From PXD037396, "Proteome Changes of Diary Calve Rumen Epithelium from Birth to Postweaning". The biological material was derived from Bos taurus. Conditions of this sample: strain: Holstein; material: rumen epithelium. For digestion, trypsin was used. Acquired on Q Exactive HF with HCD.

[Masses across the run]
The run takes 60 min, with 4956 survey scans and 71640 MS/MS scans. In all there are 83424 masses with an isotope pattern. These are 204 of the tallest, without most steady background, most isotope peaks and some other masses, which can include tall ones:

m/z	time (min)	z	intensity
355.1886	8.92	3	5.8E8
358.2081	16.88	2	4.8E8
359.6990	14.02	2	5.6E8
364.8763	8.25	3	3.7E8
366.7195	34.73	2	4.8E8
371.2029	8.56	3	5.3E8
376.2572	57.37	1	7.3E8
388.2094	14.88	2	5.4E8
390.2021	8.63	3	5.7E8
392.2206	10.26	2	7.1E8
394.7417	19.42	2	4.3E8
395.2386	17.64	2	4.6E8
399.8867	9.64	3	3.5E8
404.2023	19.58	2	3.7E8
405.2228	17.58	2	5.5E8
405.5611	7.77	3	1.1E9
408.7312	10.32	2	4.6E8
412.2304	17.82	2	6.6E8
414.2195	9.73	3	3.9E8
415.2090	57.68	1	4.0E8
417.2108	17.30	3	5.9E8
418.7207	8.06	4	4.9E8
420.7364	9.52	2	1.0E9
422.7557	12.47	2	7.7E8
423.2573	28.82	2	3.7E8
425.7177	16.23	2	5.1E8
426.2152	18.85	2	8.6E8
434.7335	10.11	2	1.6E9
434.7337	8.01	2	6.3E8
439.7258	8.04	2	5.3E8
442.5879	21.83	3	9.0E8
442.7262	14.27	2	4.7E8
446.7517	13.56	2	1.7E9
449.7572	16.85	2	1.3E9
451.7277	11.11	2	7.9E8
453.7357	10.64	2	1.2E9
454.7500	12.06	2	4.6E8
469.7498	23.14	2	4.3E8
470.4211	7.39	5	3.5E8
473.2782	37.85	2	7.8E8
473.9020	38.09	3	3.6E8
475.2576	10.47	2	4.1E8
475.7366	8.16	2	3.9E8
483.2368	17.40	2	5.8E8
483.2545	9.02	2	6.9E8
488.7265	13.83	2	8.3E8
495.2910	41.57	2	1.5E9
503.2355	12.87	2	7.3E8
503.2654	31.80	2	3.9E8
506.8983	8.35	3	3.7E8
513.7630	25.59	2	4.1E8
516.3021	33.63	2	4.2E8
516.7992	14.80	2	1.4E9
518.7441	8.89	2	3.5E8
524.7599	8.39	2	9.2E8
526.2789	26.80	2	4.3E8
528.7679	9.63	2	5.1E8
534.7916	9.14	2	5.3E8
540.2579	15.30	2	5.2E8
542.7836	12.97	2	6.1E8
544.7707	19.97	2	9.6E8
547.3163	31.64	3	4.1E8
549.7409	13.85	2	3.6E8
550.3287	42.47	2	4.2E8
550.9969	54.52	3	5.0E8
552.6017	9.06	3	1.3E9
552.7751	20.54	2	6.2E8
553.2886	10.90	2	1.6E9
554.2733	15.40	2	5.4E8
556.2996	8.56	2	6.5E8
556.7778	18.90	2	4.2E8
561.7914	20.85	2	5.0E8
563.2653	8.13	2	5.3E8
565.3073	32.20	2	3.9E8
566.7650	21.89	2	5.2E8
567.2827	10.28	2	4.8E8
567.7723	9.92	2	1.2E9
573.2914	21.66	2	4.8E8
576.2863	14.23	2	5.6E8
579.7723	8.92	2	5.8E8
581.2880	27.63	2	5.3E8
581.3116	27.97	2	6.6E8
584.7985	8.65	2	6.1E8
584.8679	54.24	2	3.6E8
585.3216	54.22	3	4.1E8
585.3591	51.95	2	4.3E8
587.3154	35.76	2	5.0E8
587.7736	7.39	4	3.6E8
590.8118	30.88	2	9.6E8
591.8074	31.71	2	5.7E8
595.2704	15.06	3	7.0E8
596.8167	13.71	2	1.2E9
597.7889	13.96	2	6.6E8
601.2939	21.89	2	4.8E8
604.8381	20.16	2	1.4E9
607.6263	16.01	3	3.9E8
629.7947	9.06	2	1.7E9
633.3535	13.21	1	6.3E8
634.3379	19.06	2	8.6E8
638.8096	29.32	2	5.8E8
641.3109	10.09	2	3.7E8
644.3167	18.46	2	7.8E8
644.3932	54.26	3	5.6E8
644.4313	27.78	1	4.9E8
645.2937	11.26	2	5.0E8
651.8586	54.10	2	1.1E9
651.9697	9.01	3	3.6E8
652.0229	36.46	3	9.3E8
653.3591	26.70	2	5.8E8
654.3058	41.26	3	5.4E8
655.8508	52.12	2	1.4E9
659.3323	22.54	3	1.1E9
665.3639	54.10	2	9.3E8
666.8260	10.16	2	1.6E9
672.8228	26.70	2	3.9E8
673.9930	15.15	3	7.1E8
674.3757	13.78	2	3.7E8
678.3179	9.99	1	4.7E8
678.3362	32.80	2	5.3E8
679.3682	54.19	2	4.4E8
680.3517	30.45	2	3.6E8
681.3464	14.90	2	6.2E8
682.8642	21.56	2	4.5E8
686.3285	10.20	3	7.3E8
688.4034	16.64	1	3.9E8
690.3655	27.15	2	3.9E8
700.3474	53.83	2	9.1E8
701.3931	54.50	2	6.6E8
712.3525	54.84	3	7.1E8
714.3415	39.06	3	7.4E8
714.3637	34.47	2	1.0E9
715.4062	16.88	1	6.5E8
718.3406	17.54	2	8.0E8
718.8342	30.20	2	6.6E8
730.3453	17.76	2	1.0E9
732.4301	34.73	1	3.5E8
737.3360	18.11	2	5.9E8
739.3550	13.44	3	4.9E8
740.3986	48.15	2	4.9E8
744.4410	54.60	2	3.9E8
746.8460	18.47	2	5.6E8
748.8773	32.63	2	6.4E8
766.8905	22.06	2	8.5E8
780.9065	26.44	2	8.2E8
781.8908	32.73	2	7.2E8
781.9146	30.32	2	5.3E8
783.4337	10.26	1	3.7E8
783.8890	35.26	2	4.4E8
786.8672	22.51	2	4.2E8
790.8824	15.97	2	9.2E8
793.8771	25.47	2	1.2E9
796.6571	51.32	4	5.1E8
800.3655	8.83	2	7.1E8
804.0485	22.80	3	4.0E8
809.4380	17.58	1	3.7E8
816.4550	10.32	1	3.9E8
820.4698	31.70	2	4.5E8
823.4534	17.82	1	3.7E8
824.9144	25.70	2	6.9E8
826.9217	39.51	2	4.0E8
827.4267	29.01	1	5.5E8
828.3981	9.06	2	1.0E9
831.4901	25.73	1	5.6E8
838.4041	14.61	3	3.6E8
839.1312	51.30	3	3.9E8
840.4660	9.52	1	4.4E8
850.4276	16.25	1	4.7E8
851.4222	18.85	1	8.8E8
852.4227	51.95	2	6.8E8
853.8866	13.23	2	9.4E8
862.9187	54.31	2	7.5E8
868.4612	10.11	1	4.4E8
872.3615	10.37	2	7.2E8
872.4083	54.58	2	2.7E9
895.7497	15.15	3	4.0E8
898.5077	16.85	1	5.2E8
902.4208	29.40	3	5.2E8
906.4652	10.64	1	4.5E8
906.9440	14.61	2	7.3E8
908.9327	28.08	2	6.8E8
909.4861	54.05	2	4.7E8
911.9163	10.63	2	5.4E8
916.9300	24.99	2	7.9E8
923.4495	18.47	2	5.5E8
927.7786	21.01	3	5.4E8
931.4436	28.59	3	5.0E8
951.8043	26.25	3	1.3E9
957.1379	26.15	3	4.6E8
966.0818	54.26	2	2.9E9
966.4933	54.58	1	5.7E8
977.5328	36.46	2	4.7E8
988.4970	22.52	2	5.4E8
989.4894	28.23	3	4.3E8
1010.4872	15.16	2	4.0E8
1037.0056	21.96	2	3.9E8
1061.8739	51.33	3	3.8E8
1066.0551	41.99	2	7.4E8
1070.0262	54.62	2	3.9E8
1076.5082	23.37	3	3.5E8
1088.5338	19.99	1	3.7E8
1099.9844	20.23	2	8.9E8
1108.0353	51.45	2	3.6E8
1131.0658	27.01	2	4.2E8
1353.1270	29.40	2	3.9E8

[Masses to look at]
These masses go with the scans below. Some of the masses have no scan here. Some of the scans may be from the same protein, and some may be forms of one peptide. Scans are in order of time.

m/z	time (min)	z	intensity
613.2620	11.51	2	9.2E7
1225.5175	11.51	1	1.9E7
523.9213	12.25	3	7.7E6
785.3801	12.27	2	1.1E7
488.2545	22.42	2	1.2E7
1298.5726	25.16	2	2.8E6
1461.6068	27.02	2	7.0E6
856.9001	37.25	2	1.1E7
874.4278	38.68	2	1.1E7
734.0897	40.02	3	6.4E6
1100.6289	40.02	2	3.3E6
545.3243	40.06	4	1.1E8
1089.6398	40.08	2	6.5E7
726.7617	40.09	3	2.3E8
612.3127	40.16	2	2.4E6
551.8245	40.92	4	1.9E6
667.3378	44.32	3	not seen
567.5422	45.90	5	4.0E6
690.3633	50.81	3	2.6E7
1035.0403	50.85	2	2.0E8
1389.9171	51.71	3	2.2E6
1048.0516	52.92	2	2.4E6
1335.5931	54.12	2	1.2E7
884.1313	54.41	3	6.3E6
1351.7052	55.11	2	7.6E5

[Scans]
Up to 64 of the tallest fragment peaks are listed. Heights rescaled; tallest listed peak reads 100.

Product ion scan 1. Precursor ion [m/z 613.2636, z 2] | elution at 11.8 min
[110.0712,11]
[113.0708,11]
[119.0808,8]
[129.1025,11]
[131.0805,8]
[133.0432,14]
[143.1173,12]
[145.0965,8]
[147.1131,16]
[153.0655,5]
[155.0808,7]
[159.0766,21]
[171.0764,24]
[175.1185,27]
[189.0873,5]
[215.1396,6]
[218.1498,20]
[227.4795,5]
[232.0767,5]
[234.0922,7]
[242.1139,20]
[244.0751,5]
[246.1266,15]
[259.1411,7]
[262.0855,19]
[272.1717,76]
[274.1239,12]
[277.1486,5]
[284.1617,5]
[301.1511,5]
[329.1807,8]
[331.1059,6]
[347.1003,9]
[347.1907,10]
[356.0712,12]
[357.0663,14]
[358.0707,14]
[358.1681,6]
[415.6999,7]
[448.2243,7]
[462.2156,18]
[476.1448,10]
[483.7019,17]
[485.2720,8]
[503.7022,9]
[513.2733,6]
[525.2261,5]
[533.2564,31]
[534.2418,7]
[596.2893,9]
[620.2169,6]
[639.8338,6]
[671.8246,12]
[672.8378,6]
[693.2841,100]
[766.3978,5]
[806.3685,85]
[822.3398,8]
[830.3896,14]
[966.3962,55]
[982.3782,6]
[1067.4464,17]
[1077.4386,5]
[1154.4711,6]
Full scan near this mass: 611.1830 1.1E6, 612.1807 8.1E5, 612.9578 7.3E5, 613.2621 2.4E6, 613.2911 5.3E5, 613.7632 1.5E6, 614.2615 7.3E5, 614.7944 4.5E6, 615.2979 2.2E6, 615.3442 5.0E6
Fragment matches: 693.2841 [y6] | 806.3685 [y7] | 966.3962 [y8] | 533.2564 [y5] | 171.0764 [int. ST-H2O] | 159.0766 [b2] | 242.1139 [b3-H2O] | 218.1498 [y2] | 262.0855 [int. TC[+57.0215]] | 462.2156 [y4] | 1067.4464 [y9] | 483.7019 [y8^2] | 147.1131 [y1] | 133.0432 [C(cam) immonium] | 129.1025 [y1-H2O] | 347.1907 [y3] | 476.1448 [int. C[+57.0215]ADE] | 347.1003 [int. C[+57.0215]AD] | 329.1807 [y3-H2O] | 131.0805 [a2] | 1154.4711 [y10] | 189.0873 [int. ST] | 244.0751 [int. TC[+57.0215]-H2O] | 525.2261 [y9-H2O^2]
Leading candidate: ASTC[+57.0215]LC[+57.0215]ADEAK 99%

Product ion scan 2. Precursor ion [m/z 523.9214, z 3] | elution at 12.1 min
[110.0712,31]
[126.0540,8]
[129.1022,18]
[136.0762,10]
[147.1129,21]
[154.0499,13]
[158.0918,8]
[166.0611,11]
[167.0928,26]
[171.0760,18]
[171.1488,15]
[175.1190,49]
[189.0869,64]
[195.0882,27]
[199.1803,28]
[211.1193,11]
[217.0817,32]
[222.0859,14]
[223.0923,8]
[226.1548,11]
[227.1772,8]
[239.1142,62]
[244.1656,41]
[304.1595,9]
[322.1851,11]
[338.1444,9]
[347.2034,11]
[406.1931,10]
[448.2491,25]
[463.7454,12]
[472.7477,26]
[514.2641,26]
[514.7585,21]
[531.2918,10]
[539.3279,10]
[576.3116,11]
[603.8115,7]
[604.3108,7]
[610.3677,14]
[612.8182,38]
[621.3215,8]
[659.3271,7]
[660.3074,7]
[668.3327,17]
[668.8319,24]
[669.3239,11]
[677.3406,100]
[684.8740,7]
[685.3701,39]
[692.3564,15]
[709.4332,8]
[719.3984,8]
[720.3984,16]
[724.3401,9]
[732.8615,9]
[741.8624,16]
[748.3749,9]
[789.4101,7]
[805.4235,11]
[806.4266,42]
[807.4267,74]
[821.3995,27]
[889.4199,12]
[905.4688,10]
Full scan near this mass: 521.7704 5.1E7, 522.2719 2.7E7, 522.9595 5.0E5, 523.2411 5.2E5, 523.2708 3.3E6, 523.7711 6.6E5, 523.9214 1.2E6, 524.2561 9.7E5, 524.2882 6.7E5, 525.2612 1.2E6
Fragment matches: 677.3406 [y11^2] | 189.0869 [a2] | 175.1190 [y1] | 612.8182 [y10^2] | 217.0817 [b2] | 448.2491 [y4] | 668.8319 [y11-NH3^2] | 668.3327 [y11-H2O^2] | 741.8624 [y12^2] | 576.3116 [y5] | 347.2034 [y3] | 531.2918 [y9^2] | 136.0762 [Y immonium] | 905.4688 [y8] | 732.8615 [y12-H2O^2] | 158.0918 [y1-NH3] | 604.3108 [y10-NH3^2] | 603.8115 [y10-H2O^2]
Leading candidate: SEEYRVETQTATR 99%

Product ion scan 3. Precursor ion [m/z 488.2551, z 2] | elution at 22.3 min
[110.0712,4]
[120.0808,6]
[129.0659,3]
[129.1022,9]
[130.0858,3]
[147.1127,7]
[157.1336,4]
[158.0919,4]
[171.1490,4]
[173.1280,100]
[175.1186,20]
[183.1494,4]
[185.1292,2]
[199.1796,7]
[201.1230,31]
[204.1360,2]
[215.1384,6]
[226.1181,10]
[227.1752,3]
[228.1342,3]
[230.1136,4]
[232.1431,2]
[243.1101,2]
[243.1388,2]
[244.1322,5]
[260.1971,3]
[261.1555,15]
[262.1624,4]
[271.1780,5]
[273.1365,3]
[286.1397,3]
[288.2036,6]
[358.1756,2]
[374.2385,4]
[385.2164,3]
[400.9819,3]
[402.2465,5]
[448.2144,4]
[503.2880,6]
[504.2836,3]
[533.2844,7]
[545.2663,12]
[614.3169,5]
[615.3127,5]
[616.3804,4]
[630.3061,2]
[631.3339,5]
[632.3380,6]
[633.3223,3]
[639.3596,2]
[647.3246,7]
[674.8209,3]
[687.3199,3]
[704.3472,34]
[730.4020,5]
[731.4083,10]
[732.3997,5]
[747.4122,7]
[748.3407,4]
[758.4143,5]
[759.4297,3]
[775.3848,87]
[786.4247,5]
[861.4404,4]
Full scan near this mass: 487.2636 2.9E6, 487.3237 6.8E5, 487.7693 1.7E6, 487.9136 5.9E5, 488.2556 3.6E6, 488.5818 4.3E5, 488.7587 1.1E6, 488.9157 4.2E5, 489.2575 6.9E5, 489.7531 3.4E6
Fragment matches: 173.1280 [a2] | 775.3848 [y7] | 704.3472 [y6] | 201.1230 [b2] | 175.1186 [y1] | 647.3246 [y5] | 533.2844 [y4] | 288.2036 [y2] | 402.2465 [y3] | 271.1780 [y2-NH3] | 157.1336 [int. LA-CO] | 158.0919 [y1-NH3] | 687.3199 [y6-NH3] | 228.1342 [int. NI] | 385.2164 [y3-NH3] | 129.0659 [int. AG] | 185.1292 [int. LA] | 630.3061 [y5-NH3] | 243.1101 [int. AGN]
Leading candidate: SLAGNMNIR 99%

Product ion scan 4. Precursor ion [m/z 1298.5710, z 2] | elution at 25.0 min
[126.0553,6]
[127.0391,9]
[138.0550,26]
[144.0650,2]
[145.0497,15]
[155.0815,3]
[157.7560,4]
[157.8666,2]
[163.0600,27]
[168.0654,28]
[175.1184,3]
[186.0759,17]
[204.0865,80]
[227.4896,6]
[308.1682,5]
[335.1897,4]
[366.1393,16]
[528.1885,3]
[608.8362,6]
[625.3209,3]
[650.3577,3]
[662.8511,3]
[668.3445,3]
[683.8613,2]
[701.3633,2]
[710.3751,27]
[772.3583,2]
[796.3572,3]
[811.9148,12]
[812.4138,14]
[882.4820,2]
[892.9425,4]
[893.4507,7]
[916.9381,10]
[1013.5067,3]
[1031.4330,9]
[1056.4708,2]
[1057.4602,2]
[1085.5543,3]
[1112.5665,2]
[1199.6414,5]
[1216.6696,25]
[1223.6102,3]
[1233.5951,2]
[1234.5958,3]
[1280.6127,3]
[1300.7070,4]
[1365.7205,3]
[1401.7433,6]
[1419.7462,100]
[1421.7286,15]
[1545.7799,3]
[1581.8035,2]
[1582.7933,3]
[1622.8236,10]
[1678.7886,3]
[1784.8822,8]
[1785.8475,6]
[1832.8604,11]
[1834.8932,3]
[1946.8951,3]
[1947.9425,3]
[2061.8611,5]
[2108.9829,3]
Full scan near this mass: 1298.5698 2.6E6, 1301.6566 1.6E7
Fragment matches: 1419.7462 [Y1] | 204.0865 [ox HexNAc] | 168.0654 [ox HexNAc-2H2O] | 710.3751 [Y1^2] | 138.0550 [ox HexNAc fragment] | 1216.6696 [Y0] | 186.0759 [ox HexNAc-H2O] | 366.1393 [ox HexHexNAc] | 812.4138 [Y2^2 iso1] | 811.9148 [Y2^2] | 1622.8236 [Y2] | 1784.8822 [Y3] | 893.4507 [Y3^2 iso1] | 608.8362 [Y0^2] | 308.1682 [b3] | 892.9425 [Y3^2] | 335.1897 [y3] | 1085.5543 [y10-H2O] | 668.3445 [b6] | 1946.8951 [Y4] | 528.1885 [ox Hex2HexNAc] | 2108.9829 [Y5] | 144.0650 [ox HexNAc fragment] | 882.4820 [b8]
Leading candidate: LGHVN[+1378.4757]FTISTK at M+1 90%

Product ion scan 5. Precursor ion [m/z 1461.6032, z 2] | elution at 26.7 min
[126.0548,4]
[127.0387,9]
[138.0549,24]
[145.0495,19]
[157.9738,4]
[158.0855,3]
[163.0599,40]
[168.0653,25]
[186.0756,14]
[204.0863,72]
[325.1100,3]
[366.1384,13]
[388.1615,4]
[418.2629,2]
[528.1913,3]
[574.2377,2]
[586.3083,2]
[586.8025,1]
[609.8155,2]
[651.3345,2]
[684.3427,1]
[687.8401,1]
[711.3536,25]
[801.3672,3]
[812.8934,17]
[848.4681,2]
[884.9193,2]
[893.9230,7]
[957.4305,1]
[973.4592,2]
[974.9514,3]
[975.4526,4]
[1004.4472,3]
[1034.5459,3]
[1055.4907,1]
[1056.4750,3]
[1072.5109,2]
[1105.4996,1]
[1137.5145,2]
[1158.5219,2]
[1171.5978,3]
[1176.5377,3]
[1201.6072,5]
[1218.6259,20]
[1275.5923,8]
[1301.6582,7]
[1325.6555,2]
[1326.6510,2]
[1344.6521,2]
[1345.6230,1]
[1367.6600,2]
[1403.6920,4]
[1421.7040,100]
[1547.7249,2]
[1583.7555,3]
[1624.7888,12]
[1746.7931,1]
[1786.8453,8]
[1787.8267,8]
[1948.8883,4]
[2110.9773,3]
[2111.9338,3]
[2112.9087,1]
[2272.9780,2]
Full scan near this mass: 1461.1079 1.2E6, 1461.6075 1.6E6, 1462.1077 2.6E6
Fragment matches: 1421.7040 [Y1] | 204.0863 [ox HexNAc] | 168.0653 [ox HexNAc-2H2O] | 711.3536 [Y1^2] | 138.0549 [ox HexNAc fragment] | 1218.6259 [Y0] | 812.8934 [Y2^2] | 186.0756 [ox HexNAc-H2O] | 366.1384 [ox HexHexNAc] | 1624.7888 [Y2] | 1786.8453 [Y3] | 893.9230 [Y3^2] | 388.1615 [b3] | 975.4526 [Y4^2 iso1] | 1948.8883 [Y4] | 974.9514 [Y4^2] | 801.3672 [b6] | 2110.9773 [Y5] | 528.1913 [ox Hex2HexNAc] | 1072.5109 [b9] | 418.2629 [y4] | 574.2377 [b4] | 609.8155 [Y0^2] | 973.4592 [b8] | 1055.4907 [b9-NH3]
Leading candidate: SYHWN[+1702.5813]ITAVK at M+1 90%

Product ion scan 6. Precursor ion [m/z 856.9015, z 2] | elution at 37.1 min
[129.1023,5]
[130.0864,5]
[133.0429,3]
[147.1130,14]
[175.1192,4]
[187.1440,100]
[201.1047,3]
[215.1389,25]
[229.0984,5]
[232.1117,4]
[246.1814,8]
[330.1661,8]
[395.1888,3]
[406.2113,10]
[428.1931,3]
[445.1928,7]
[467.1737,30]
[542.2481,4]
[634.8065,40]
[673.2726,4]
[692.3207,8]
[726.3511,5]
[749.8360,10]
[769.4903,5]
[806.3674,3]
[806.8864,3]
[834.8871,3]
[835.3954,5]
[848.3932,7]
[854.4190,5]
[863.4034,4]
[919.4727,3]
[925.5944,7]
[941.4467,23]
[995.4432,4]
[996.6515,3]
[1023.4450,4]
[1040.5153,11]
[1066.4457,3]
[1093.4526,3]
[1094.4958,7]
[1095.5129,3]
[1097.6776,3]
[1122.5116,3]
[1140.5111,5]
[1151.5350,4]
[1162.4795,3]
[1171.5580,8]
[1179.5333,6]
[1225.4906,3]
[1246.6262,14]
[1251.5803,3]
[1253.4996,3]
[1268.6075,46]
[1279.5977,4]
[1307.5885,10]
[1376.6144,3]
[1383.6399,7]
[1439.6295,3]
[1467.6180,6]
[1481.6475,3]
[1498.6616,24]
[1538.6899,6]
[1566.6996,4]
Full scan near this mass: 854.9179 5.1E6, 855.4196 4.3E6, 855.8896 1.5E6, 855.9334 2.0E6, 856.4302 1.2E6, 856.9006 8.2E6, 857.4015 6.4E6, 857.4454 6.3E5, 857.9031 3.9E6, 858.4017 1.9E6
Fragment matches: none made
Leading candidate: unassigned

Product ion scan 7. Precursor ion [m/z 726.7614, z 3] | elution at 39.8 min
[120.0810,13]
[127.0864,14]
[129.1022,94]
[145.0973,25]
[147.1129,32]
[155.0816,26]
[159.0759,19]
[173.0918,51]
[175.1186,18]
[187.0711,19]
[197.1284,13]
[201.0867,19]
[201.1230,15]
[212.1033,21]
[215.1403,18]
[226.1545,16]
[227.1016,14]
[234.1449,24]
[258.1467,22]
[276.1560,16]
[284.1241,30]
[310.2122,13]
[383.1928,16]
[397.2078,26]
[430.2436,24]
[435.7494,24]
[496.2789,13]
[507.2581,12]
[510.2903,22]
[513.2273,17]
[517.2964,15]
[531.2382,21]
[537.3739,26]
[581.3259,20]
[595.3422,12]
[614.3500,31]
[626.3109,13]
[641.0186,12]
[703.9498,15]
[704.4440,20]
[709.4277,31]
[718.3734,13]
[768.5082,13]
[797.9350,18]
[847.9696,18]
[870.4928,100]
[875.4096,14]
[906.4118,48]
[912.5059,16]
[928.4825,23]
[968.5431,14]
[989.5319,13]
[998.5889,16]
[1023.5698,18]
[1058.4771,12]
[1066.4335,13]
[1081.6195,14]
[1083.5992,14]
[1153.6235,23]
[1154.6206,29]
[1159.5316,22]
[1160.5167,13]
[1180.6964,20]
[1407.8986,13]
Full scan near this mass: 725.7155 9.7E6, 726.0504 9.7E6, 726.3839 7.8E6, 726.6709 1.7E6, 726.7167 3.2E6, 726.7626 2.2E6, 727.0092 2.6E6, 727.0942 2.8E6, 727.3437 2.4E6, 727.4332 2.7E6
Fragment matches: 870.4928 [y8] | 129.1022 [y1-H2O] | 147.1129 [y1] | 284.1241 [int. PEG] | 537.3739 [int. PVLVK] | 435.7494 [y8^2] | 258.1467 [y2-H2O] | 531.2382 [b6] | 1180.6964 [b12] | 513.2273 [b6-H2O] | 998.5889 [y9] | 383.1928 [int. PEGV] | 276.1560 [y2] | 968.5431 [b10] | 1081.6195 [b11] | 496.2789 [int. PEGVL] | 626.3109 [b7-H2O] | 310.2122 [int. PVL] | 595.3422 [int. PEGVLV]
Leading candidate: GGSDTLIKPVLVKPEGVLVEK 90%

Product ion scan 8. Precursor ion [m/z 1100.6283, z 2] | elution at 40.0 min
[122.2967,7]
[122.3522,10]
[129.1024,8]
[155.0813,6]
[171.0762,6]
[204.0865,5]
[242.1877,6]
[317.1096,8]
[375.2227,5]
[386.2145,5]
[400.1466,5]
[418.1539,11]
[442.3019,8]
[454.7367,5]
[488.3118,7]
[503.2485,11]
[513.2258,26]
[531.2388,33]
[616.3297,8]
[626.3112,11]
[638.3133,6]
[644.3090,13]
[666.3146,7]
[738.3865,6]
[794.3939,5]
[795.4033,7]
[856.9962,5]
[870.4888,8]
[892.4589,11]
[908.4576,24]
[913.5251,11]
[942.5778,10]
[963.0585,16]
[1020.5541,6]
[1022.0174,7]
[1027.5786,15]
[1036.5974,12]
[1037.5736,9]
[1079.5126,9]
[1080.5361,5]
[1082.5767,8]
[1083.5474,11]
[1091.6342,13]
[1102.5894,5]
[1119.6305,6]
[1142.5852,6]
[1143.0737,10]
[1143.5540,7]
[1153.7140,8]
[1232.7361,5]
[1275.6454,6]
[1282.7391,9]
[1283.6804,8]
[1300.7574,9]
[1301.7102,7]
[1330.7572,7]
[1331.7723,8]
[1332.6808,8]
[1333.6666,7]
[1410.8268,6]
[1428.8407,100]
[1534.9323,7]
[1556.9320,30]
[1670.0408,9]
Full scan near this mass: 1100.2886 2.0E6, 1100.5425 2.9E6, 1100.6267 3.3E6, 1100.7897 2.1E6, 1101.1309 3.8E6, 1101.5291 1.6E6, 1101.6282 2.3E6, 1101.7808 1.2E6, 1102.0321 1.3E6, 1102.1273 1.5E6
Against scan 7, the neutral mass is about 21.98 Da heavier. Shared peaks include scan 7's b6. Shifted by that mass: scan 7's y8 to 892.4589, y9 to 1020.5541.
Fragment matches: 1428.8407 [y13] | 531.2388 [b6] | 1556.9320 [y14] | 513.2258 [b6-H2O] | 963.0585 [b19^2] | 1027.5786 [b20^2] | 1091.6342 [parent-H2O^2] | 626.3112 [b7-H2O] | 892.4589 [y8] | 913.5251 [b18^2] | 418.1539 [b5] | 503.2485 [a6] | 942.5778 [y17^2] | 1670.0408 [y15] | 317.1096 [b4] | 1331.7723 [y12] | 129.1024 [y1-H2O] | 488.3118 [y4] | 1119.6305 [y10] | 1020.5541 [y9] | 1410.8268 [y13-H2O] | 242.1877 [int. IK] | 1232.7361 [y11] | 400.1466 [b5-H2O] | 856.9962 [b17^2] | 375.2227 [y3]
Leading candidate: GGSDTLIKPVLVKPEGVLVEK with a sodium ion in place of a proton (+21.982 Da) (unlocalised) 90%

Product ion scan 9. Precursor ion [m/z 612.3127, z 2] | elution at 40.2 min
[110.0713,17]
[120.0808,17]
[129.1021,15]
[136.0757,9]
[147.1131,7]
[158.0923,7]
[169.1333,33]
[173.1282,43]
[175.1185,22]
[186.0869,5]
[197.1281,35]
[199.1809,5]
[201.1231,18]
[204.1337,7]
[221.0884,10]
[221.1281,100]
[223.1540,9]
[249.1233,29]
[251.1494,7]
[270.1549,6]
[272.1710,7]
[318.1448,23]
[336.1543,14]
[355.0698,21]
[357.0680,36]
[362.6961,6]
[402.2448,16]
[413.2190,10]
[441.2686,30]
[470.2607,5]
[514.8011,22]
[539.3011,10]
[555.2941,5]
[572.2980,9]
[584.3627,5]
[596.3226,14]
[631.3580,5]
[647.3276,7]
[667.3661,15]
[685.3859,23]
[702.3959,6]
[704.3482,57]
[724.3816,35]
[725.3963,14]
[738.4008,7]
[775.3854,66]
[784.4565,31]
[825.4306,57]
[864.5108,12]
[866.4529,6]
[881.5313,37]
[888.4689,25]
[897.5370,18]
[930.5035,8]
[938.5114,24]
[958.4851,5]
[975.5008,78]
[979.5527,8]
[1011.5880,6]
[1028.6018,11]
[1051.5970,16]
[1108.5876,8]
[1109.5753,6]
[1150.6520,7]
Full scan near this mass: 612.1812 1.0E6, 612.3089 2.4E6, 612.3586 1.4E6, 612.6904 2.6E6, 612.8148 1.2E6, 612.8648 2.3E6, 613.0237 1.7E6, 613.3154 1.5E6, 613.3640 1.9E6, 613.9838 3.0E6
Compared with scan 3, this peptide measures about 248.12 Da heavier. Shared peaks include scan 3's y1, y3, y5, y6 and y7.
Fragment matches: 221.1281 [a2] | 975.5008 [y9] | 775.3854 [y7] | 704.3482 [y6] | 249.1233 [b2] | 888.4689 [y8] | 318.1448 [b3-H2O] | 175.1185 [y1] | 120.0808 [F immonium] | 402.2448 [y3] | 336.1543 [b3] | 647.3276 [y5] | 158.0923 [y1-NH3]
Leading candidate: TFSLAGNMNIR 99%

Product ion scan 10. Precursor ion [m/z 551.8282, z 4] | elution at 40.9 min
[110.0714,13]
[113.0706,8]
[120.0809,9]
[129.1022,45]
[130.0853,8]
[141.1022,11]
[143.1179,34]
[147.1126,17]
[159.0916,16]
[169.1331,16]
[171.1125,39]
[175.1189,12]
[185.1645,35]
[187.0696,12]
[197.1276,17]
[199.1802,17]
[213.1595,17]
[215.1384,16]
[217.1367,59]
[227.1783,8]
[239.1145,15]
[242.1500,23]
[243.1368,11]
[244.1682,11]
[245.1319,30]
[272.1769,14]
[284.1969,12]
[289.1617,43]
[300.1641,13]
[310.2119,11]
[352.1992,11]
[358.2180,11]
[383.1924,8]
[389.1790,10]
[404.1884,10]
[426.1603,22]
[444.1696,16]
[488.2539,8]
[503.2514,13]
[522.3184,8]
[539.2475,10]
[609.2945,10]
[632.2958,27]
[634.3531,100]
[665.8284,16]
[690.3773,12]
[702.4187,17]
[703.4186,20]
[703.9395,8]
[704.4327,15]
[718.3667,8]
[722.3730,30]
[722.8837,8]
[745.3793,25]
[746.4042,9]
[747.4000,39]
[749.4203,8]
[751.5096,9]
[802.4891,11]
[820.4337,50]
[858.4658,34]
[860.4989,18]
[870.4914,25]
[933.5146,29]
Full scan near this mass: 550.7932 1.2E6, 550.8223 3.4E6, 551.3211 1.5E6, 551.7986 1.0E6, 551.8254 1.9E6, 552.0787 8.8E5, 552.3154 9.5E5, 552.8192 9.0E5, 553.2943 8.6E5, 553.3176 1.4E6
Fragment matches: 129.1022 [y1-H2O] | 870.4914 [y8] | 426.1603 [b5-H2O] | 147.1126 [y1] | 444.1696 [b5] | 539.2475 [b6-H2O] | 703.9395 [y13^2] | 113.0706 [a2] | 130.0853 [y1-NH3]
Leading candidate: [+26.0157]-GGSDTLIKPVLVKPEGVLVEK 30% or anything else 70%

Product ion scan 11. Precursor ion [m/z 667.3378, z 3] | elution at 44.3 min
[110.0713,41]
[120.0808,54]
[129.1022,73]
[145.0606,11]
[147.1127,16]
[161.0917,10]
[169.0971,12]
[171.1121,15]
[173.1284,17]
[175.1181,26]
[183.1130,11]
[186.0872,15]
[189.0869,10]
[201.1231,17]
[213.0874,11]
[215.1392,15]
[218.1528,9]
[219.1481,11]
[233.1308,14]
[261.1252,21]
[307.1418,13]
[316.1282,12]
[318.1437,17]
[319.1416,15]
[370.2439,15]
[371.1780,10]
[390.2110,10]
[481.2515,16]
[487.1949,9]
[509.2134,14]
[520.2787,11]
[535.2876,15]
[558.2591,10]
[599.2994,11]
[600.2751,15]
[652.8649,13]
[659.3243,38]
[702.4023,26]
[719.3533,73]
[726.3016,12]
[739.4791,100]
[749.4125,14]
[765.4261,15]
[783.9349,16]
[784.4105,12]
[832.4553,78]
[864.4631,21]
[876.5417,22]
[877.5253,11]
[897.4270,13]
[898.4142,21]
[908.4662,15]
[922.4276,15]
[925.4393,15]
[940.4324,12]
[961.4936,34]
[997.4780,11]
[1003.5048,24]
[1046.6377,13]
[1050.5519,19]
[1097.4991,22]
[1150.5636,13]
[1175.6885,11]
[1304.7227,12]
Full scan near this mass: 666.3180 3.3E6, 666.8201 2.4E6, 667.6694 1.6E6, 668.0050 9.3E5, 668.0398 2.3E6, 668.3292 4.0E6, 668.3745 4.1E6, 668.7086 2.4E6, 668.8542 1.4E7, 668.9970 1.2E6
Fragment matches: 129.1022 [y1-H2O] | 110.0713 [H immonium] | 961.4936 [y8] | 147.1127 [y1] | 481.2515 [y8^2] | 535.2876 [y4] | 922.4276 [b9-H2O] | 749.4125 [y6] | 940.4324 [b9] | 726.3016 [b7] | 145.0606 [b2]
Leading candidate: SGEESVHITVPDTITTWK 90%

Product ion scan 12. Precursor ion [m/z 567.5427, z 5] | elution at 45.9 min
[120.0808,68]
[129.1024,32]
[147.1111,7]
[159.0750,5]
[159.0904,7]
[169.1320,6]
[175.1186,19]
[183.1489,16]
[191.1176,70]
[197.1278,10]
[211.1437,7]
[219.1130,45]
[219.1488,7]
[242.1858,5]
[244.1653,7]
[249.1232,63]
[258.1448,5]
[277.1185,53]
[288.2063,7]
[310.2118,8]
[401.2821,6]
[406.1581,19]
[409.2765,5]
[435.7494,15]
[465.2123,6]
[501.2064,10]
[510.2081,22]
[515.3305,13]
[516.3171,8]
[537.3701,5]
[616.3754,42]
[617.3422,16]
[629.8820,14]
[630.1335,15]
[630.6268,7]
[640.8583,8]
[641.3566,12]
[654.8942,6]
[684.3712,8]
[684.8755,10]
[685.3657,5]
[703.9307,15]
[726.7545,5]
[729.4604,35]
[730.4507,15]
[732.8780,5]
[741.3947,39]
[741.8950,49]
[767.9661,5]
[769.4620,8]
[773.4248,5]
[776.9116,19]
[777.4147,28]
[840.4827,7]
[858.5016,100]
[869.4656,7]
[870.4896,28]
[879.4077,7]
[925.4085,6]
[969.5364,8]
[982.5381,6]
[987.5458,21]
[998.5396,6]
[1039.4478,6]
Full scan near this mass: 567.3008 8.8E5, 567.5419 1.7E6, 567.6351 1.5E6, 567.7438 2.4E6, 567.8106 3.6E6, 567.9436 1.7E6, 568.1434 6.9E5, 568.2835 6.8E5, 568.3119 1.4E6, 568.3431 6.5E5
Relative to scan 7, the neutral mass is about 655.41 Da heavier. Shared peaks include that scan's y1, y8 and y8^2.
Fragment matches: 191.1176 [a2] | 120.0808 [F immonium] | 219.1130 [b2] | 129.1024 [y1-H2O] | 870.4896 [y8] | 435.7494 [y8^2] | 703.9307 [y13^2] | 641.3566 [b13-H2O^2] | 769.4620 [y22^3] | 310.2118 [int. VPL] | 147.1111 [y1] | 537.3701 [int. PVLVK] | 726.7545 [y21^3] | 258.1448 [y2-H2O] | 409.2765 [int. PVLV]
Leading candidate: AFVPLKGGSDTLIKPVLVKPEGVLVEK 60% or anything else 40%

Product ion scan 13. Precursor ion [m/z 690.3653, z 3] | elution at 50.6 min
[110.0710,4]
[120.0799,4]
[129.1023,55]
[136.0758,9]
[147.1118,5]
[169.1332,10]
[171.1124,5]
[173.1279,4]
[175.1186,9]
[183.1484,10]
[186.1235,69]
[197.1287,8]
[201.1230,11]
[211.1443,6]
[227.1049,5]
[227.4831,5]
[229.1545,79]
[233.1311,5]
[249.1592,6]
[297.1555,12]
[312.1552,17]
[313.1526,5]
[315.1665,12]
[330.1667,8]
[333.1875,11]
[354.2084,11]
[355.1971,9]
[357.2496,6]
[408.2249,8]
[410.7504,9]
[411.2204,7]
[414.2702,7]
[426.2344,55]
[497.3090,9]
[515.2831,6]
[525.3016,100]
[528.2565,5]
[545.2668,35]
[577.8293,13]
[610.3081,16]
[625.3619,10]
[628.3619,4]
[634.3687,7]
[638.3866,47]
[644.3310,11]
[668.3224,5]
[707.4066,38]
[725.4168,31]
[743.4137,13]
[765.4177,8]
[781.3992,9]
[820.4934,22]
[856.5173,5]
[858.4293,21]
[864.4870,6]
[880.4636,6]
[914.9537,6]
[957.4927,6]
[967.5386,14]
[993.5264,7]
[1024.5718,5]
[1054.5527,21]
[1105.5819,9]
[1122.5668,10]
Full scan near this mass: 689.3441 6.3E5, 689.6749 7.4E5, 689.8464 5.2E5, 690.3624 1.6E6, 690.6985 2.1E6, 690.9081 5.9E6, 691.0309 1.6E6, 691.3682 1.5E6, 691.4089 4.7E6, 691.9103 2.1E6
Fragment matches: 545.2668 [y5] | 1054.5527 [y10] | 858.4293 [y8] | 644.3310 [y6] | 333.1875 [y3] | 175.1186 [y1] | 957.4927 [y9] | 171.1124 [b2]
Leading candidate: VASESISLEVPVDVVPDSAR 90%

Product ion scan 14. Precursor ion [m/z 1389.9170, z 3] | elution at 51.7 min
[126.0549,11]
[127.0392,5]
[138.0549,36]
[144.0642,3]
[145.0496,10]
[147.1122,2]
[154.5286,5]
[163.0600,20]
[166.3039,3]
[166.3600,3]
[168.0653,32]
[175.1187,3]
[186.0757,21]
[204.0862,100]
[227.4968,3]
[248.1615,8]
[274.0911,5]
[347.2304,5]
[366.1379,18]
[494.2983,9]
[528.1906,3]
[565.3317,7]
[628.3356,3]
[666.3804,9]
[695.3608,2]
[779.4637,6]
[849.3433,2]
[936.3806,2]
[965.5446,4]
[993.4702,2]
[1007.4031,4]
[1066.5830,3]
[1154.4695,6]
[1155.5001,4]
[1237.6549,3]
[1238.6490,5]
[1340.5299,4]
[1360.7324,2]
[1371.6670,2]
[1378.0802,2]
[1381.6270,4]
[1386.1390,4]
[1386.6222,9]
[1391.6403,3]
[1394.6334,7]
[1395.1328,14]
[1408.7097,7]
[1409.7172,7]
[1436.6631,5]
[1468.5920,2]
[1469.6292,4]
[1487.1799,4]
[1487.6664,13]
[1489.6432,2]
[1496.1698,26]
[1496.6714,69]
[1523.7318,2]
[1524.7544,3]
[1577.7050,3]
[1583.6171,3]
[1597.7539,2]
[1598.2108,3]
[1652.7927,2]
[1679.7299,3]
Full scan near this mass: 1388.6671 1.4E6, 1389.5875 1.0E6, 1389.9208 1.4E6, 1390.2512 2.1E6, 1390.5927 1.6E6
Fragment matches: 204.0862 [ox HexNAc] | 1496.6714 [Y1^2 iso1] | 138.0549 [ox HexNAc fragment] | 168.0653 [ox HexNAc-2H2O] | 1496.1698 [Y1^2] | 186.0757 [ox HexNAc-H2O] | 366.1379 [ox HexHexNAc] | 1395.1328 [Y0^2 iso1] | 494.2983 [y4] | 666.3804 [y6] | 248.1615 [y2] | 1409.7172 [y13 iso1] | 565.3317 [y5] | 1394.6334 [Y0^2] | 1408.7097 [y13] | 779.4637 [y7] | 347.2304 [y3] | 1238.6490 [y11 iso1] | 965.5446 [y8] | 1237.6549 [y11] | 144.0642 [ox HexNAc fragment] | 528.1906 [ox Hex2HexNAc] | 1066.5830 [y9] | 147.1122 [y1] | 1523.7318 [y14]
Leading candidate: HSN[+1378.4757]GSYSAFGEQDGNGNTWLTAFVTK at M+1 90%

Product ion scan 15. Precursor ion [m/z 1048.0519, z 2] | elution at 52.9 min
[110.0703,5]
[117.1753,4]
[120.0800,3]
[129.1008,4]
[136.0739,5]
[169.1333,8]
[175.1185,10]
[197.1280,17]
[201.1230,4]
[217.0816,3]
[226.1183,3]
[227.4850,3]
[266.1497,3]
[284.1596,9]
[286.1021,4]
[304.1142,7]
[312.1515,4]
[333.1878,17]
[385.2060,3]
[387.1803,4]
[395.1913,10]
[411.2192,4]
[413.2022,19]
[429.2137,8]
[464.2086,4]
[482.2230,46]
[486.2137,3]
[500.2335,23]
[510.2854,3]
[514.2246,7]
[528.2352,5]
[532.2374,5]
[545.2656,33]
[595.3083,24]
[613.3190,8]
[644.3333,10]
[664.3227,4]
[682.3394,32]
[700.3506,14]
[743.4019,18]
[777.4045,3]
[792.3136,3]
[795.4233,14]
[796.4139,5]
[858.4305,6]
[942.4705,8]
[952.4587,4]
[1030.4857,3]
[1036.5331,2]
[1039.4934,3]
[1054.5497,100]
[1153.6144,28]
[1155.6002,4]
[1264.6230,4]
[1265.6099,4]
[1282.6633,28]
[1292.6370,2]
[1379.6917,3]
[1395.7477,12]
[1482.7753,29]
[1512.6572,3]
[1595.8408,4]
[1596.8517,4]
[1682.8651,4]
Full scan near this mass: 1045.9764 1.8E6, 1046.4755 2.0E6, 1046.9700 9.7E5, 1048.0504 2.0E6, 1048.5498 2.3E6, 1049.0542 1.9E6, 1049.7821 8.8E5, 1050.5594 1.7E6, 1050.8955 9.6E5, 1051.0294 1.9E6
Relative to scan 13, this peptide measures about 26.02 Da heavier. The peaks in common include that scan's y1, y3, y5, y6, y8 and y10. Shifted by that mass: scan 13's b2 to 197.1280.
Fragment matches: 1054.5497 [y10] | 482.2230 [b5-H2O] | 545.2656 [y5] | 682.3394 [b7-H2O] | 1482.7753 [y14] | 1282.6633 [y12] | 1153.6144 [y11] | 595.3083 [b6-H2O] | 500.2335 [b5] | 413.2022 [b4] | 743.4019 [y7] | 197.1280 [b2] | 333.1878 [y3] | 795.4233 [b8-H2O] | 700.3506 [b7] | 1395.7477 [y13] | 395.1913 [b4-H2O] | 644.3333 [y6] | 175.1185 [y1] | 284.1596 [b3] | 169.1333 [a2] | 613.3190 [b6] | 942.4705 [b9] | 304.1142 [int. SES] | 858.4305 [y8] | 528.2352 [y5-NH3] | 411.2192 [int. VPVD] | 286.1021 [int. SES-H2O] | 201.1230 [int. SI] | 266.1497 [b3-H2O] | 385.2060 [a4] | 217.0816 [int. SE] | 1036.5331 [y10-H2O]
Leading candidate: [+26.0157]-VASESISLEVPVDVVPDSAR 90%

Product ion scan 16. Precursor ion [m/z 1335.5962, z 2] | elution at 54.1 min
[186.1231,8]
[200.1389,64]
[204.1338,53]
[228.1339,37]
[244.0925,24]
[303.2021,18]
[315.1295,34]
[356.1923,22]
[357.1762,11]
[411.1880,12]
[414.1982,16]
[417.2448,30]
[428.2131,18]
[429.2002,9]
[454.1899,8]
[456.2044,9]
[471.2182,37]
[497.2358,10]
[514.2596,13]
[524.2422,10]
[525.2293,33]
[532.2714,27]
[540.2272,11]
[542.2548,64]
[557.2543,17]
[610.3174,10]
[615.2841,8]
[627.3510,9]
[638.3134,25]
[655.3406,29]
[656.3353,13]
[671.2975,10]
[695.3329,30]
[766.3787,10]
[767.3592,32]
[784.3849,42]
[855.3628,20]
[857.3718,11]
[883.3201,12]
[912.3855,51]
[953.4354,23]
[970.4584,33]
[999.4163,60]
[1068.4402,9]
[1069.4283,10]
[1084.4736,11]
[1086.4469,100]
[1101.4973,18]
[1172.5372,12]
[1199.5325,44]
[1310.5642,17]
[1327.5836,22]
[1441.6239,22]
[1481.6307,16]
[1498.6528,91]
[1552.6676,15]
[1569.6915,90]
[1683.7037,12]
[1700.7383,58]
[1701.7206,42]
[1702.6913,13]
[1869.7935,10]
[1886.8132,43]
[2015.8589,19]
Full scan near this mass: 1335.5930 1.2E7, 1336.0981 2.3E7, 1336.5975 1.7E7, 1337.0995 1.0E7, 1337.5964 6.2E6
Fragment matches: 1086.4469 [y10] | 1498.6528 [y14] | 1569.6915 [y15] | 542.2548 [b5] | 200.1389 [a2] | 999.4163 [y9] | 1700.7383 [y16] | 204.1338 [y2] | 912.3855 [y8] | 1199.5325 [y11] | 1886.8132 [y17] | 784.3849 [b7] | 228.1339 [b2] | 471.2182 [b4] | 315.1295 [int. QDA] | 525.2293 [b5-NH3] | 970.4584 [b8] | 767.3592 [b7-NH3] | 417.2448 [y4] | 695.3329 [y6] | 655.3406 [b6] | 532.2714 [y5] | 638.3134 [b6-NH3] | 244.0925 [int. QD] | 953.4354 [b8-NH3] | 1327.5836 [y12] | 1441.6239 [y13] | 356.1923 [b3] | 855.3628 [y7] | 2015.8589 [y18] | 1101.4973 [b9] | 303.2021 [y3] | 428.2131 [int. IQDA] | 1310.5642 [y12-NH3] | 1481.6307 [y14-NH3] | 1552.6676 [y15-NH3] | 514.2596 [y5-H2O] | 1683.7037 [y16-NH3] | 1172.5372 [b10] | 1084.4736 [b9-NH3] | 357.1762 [int. IQD] | 1069.4283 [y10-NH3] | 1869.7935 [y17-NH3] | 524.2422 [b5-H2O] | 1068.4402 [y10-H2O] | 429.2002 [int. DALE] | 186.1231 [y2-H2O] | 454.1899 [b4-NH3]
Leading candidate: NIQDALEWMAGNQLSSGC[+57.0215]YDNVGK 99%

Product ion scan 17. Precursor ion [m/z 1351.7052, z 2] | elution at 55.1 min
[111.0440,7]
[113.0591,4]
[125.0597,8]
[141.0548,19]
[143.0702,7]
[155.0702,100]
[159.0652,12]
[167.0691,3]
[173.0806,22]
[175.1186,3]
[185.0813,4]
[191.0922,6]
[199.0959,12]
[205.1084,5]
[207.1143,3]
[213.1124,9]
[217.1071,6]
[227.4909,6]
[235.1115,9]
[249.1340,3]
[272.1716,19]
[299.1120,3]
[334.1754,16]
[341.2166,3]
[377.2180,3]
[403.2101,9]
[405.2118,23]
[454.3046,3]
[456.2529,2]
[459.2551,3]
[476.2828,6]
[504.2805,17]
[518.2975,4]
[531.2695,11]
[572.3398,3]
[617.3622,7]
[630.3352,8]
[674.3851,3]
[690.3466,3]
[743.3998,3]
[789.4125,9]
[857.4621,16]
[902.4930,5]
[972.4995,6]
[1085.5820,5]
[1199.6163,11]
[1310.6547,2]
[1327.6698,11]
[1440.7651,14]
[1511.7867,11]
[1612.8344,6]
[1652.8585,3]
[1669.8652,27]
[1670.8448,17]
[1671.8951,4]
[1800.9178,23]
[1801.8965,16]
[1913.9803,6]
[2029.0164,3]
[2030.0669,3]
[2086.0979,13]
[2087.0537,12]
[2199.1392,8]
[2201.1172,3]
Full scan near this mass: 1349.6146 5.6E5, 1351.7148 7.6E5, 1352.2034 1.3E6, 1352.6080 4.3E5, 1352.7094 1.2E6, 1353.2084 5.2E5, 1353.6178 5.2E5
Fragment matches: 1669.8652 [y15] | 1800.9178 [y16] | 405.2118 [b4] | 272.1716 [y2] | 504.2805 [b5] | 334.1754 [b3] | 857.4621 [y7] | 1440.7651 [y12] | 531.2695 [y4] | 1327.6698 [y11] | 1511.7867 [y13] | 1199.6163 [y10] | 403.2101 [y3] | 235.1115 [b2] | 789.4125 [b8] | 630.3352 [y5] | 2199.1392 [y20] | 617.3622 [b6] | 1913.9803 [y17] | 972.4995 [y8] | 476.2828 [a5] | 1612.8344 [y14] | 902.4930 [b9] | 1085.5820 [y9] | 341.2166 [int. LVQ] | 207.1143 [a2] | 2029.0164 [y18] | 1652.8585 [y15-NH3] | 175.1186 [y1] | 377.2180 [a4] | 674.3851 [b7] | 1310.6547 [y11-NH3]
Leading candidate: AYVAVLGDIMGTALQNLDNLVQMPR 99%

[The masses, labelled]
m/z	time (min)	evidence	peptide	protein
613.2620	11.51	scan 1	ASTC[+57.0215]LC[+57.0215]ADEAK	A2ML1
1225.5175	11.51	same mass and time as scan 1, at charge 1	ASTC[+57.0215]LC[+57.0215]ADEAK	A2ML1
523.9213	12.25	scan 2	SEEYRVETQTATR	A2ML1
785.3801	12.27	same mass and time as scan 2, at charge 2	SEEYRVETQTATR	A2ML1
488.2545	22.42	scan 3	SLAGNMNIR	A2ML1
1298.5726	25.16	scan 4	LGHVN[+1378.4757]FTISTK at M+1	A2ML1
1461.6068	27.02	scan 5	SYHWN[+1702.5813]ITAVK at M+1	A2ML1
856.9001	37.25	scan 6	not assigned	-
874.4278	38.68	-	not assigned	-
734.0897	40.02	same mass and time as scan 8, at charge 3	GGSDTLIKPVLVKPEGVLVEK with a sodium ion in place of a proton (+21.982 Da) (unlocalised)	A2ML1
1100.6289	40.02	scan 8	GGSDTLIKPVLVKPEGVLVEK with a sodium ion in place of a proton (+21.982 Da) (unlocalised)	A2ML1
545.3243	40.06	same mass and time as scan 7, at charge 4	GGSDTLIKPVLVKPEGVLVEK	A2ML1
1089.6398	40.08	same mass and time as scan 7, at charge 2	GGSDTLIKPVLVKPEGVLVEK	A2ML1
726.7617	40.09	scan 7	GGSDTLIKPVLVKPEGVLVEK	A2ML1
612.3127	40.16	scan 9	TFSLAGNMNIR	A2ML1
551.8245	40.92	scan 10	[+26.0157]-GGSDTLIKPVLVKPEGVLVEK (only a guess)	A2ML1, if the peptide is right
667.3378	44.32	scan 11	SGEESVHITVPDTITTWK	A2ML1
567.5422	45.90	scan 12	AFVPLKGGSDTLIKPVLVKPEGVLVEK (uncertain)	A2ML1, if the peptide is right
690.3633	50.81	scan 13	VASESISLEVPVDVVPDSAR	A2ML1
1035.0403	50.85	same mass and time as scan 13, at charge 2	VASESISLEVPVDVVPDSAR	A2ML1
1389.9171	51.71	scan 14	HSN[+1378.4757]GSYSAFGEQDGNGNTWLTAFVTK at M+1	A2ML1
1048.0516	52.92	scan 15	[+26.0157]-VASESISLEVPVDVVPDSAR	A2ML1
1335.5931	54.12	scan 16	NIQDALEWMAGNQLSSGC[+57.0215]YDNVGK	A2ML1
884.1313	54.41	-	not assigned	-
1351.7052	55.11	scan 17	AYVAVLGDIMGTALQNLDNLVQMPR	A2ML1

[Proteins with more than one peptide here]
- Scans 1, 2, 3, 4, 5, 7, 8, 9, 11, 13, 14, 15, 16 and 17: 12 peptides of Alpha-2-macroglobulin like 1 (A2ML1, F1MB32). These scans cover residues 751-768, 833-877, 896-916, 928-972, 1022-1047, 1062-1085 and 1147-1157 of its 1458 residues. Scans 10 and 12 may belong here too.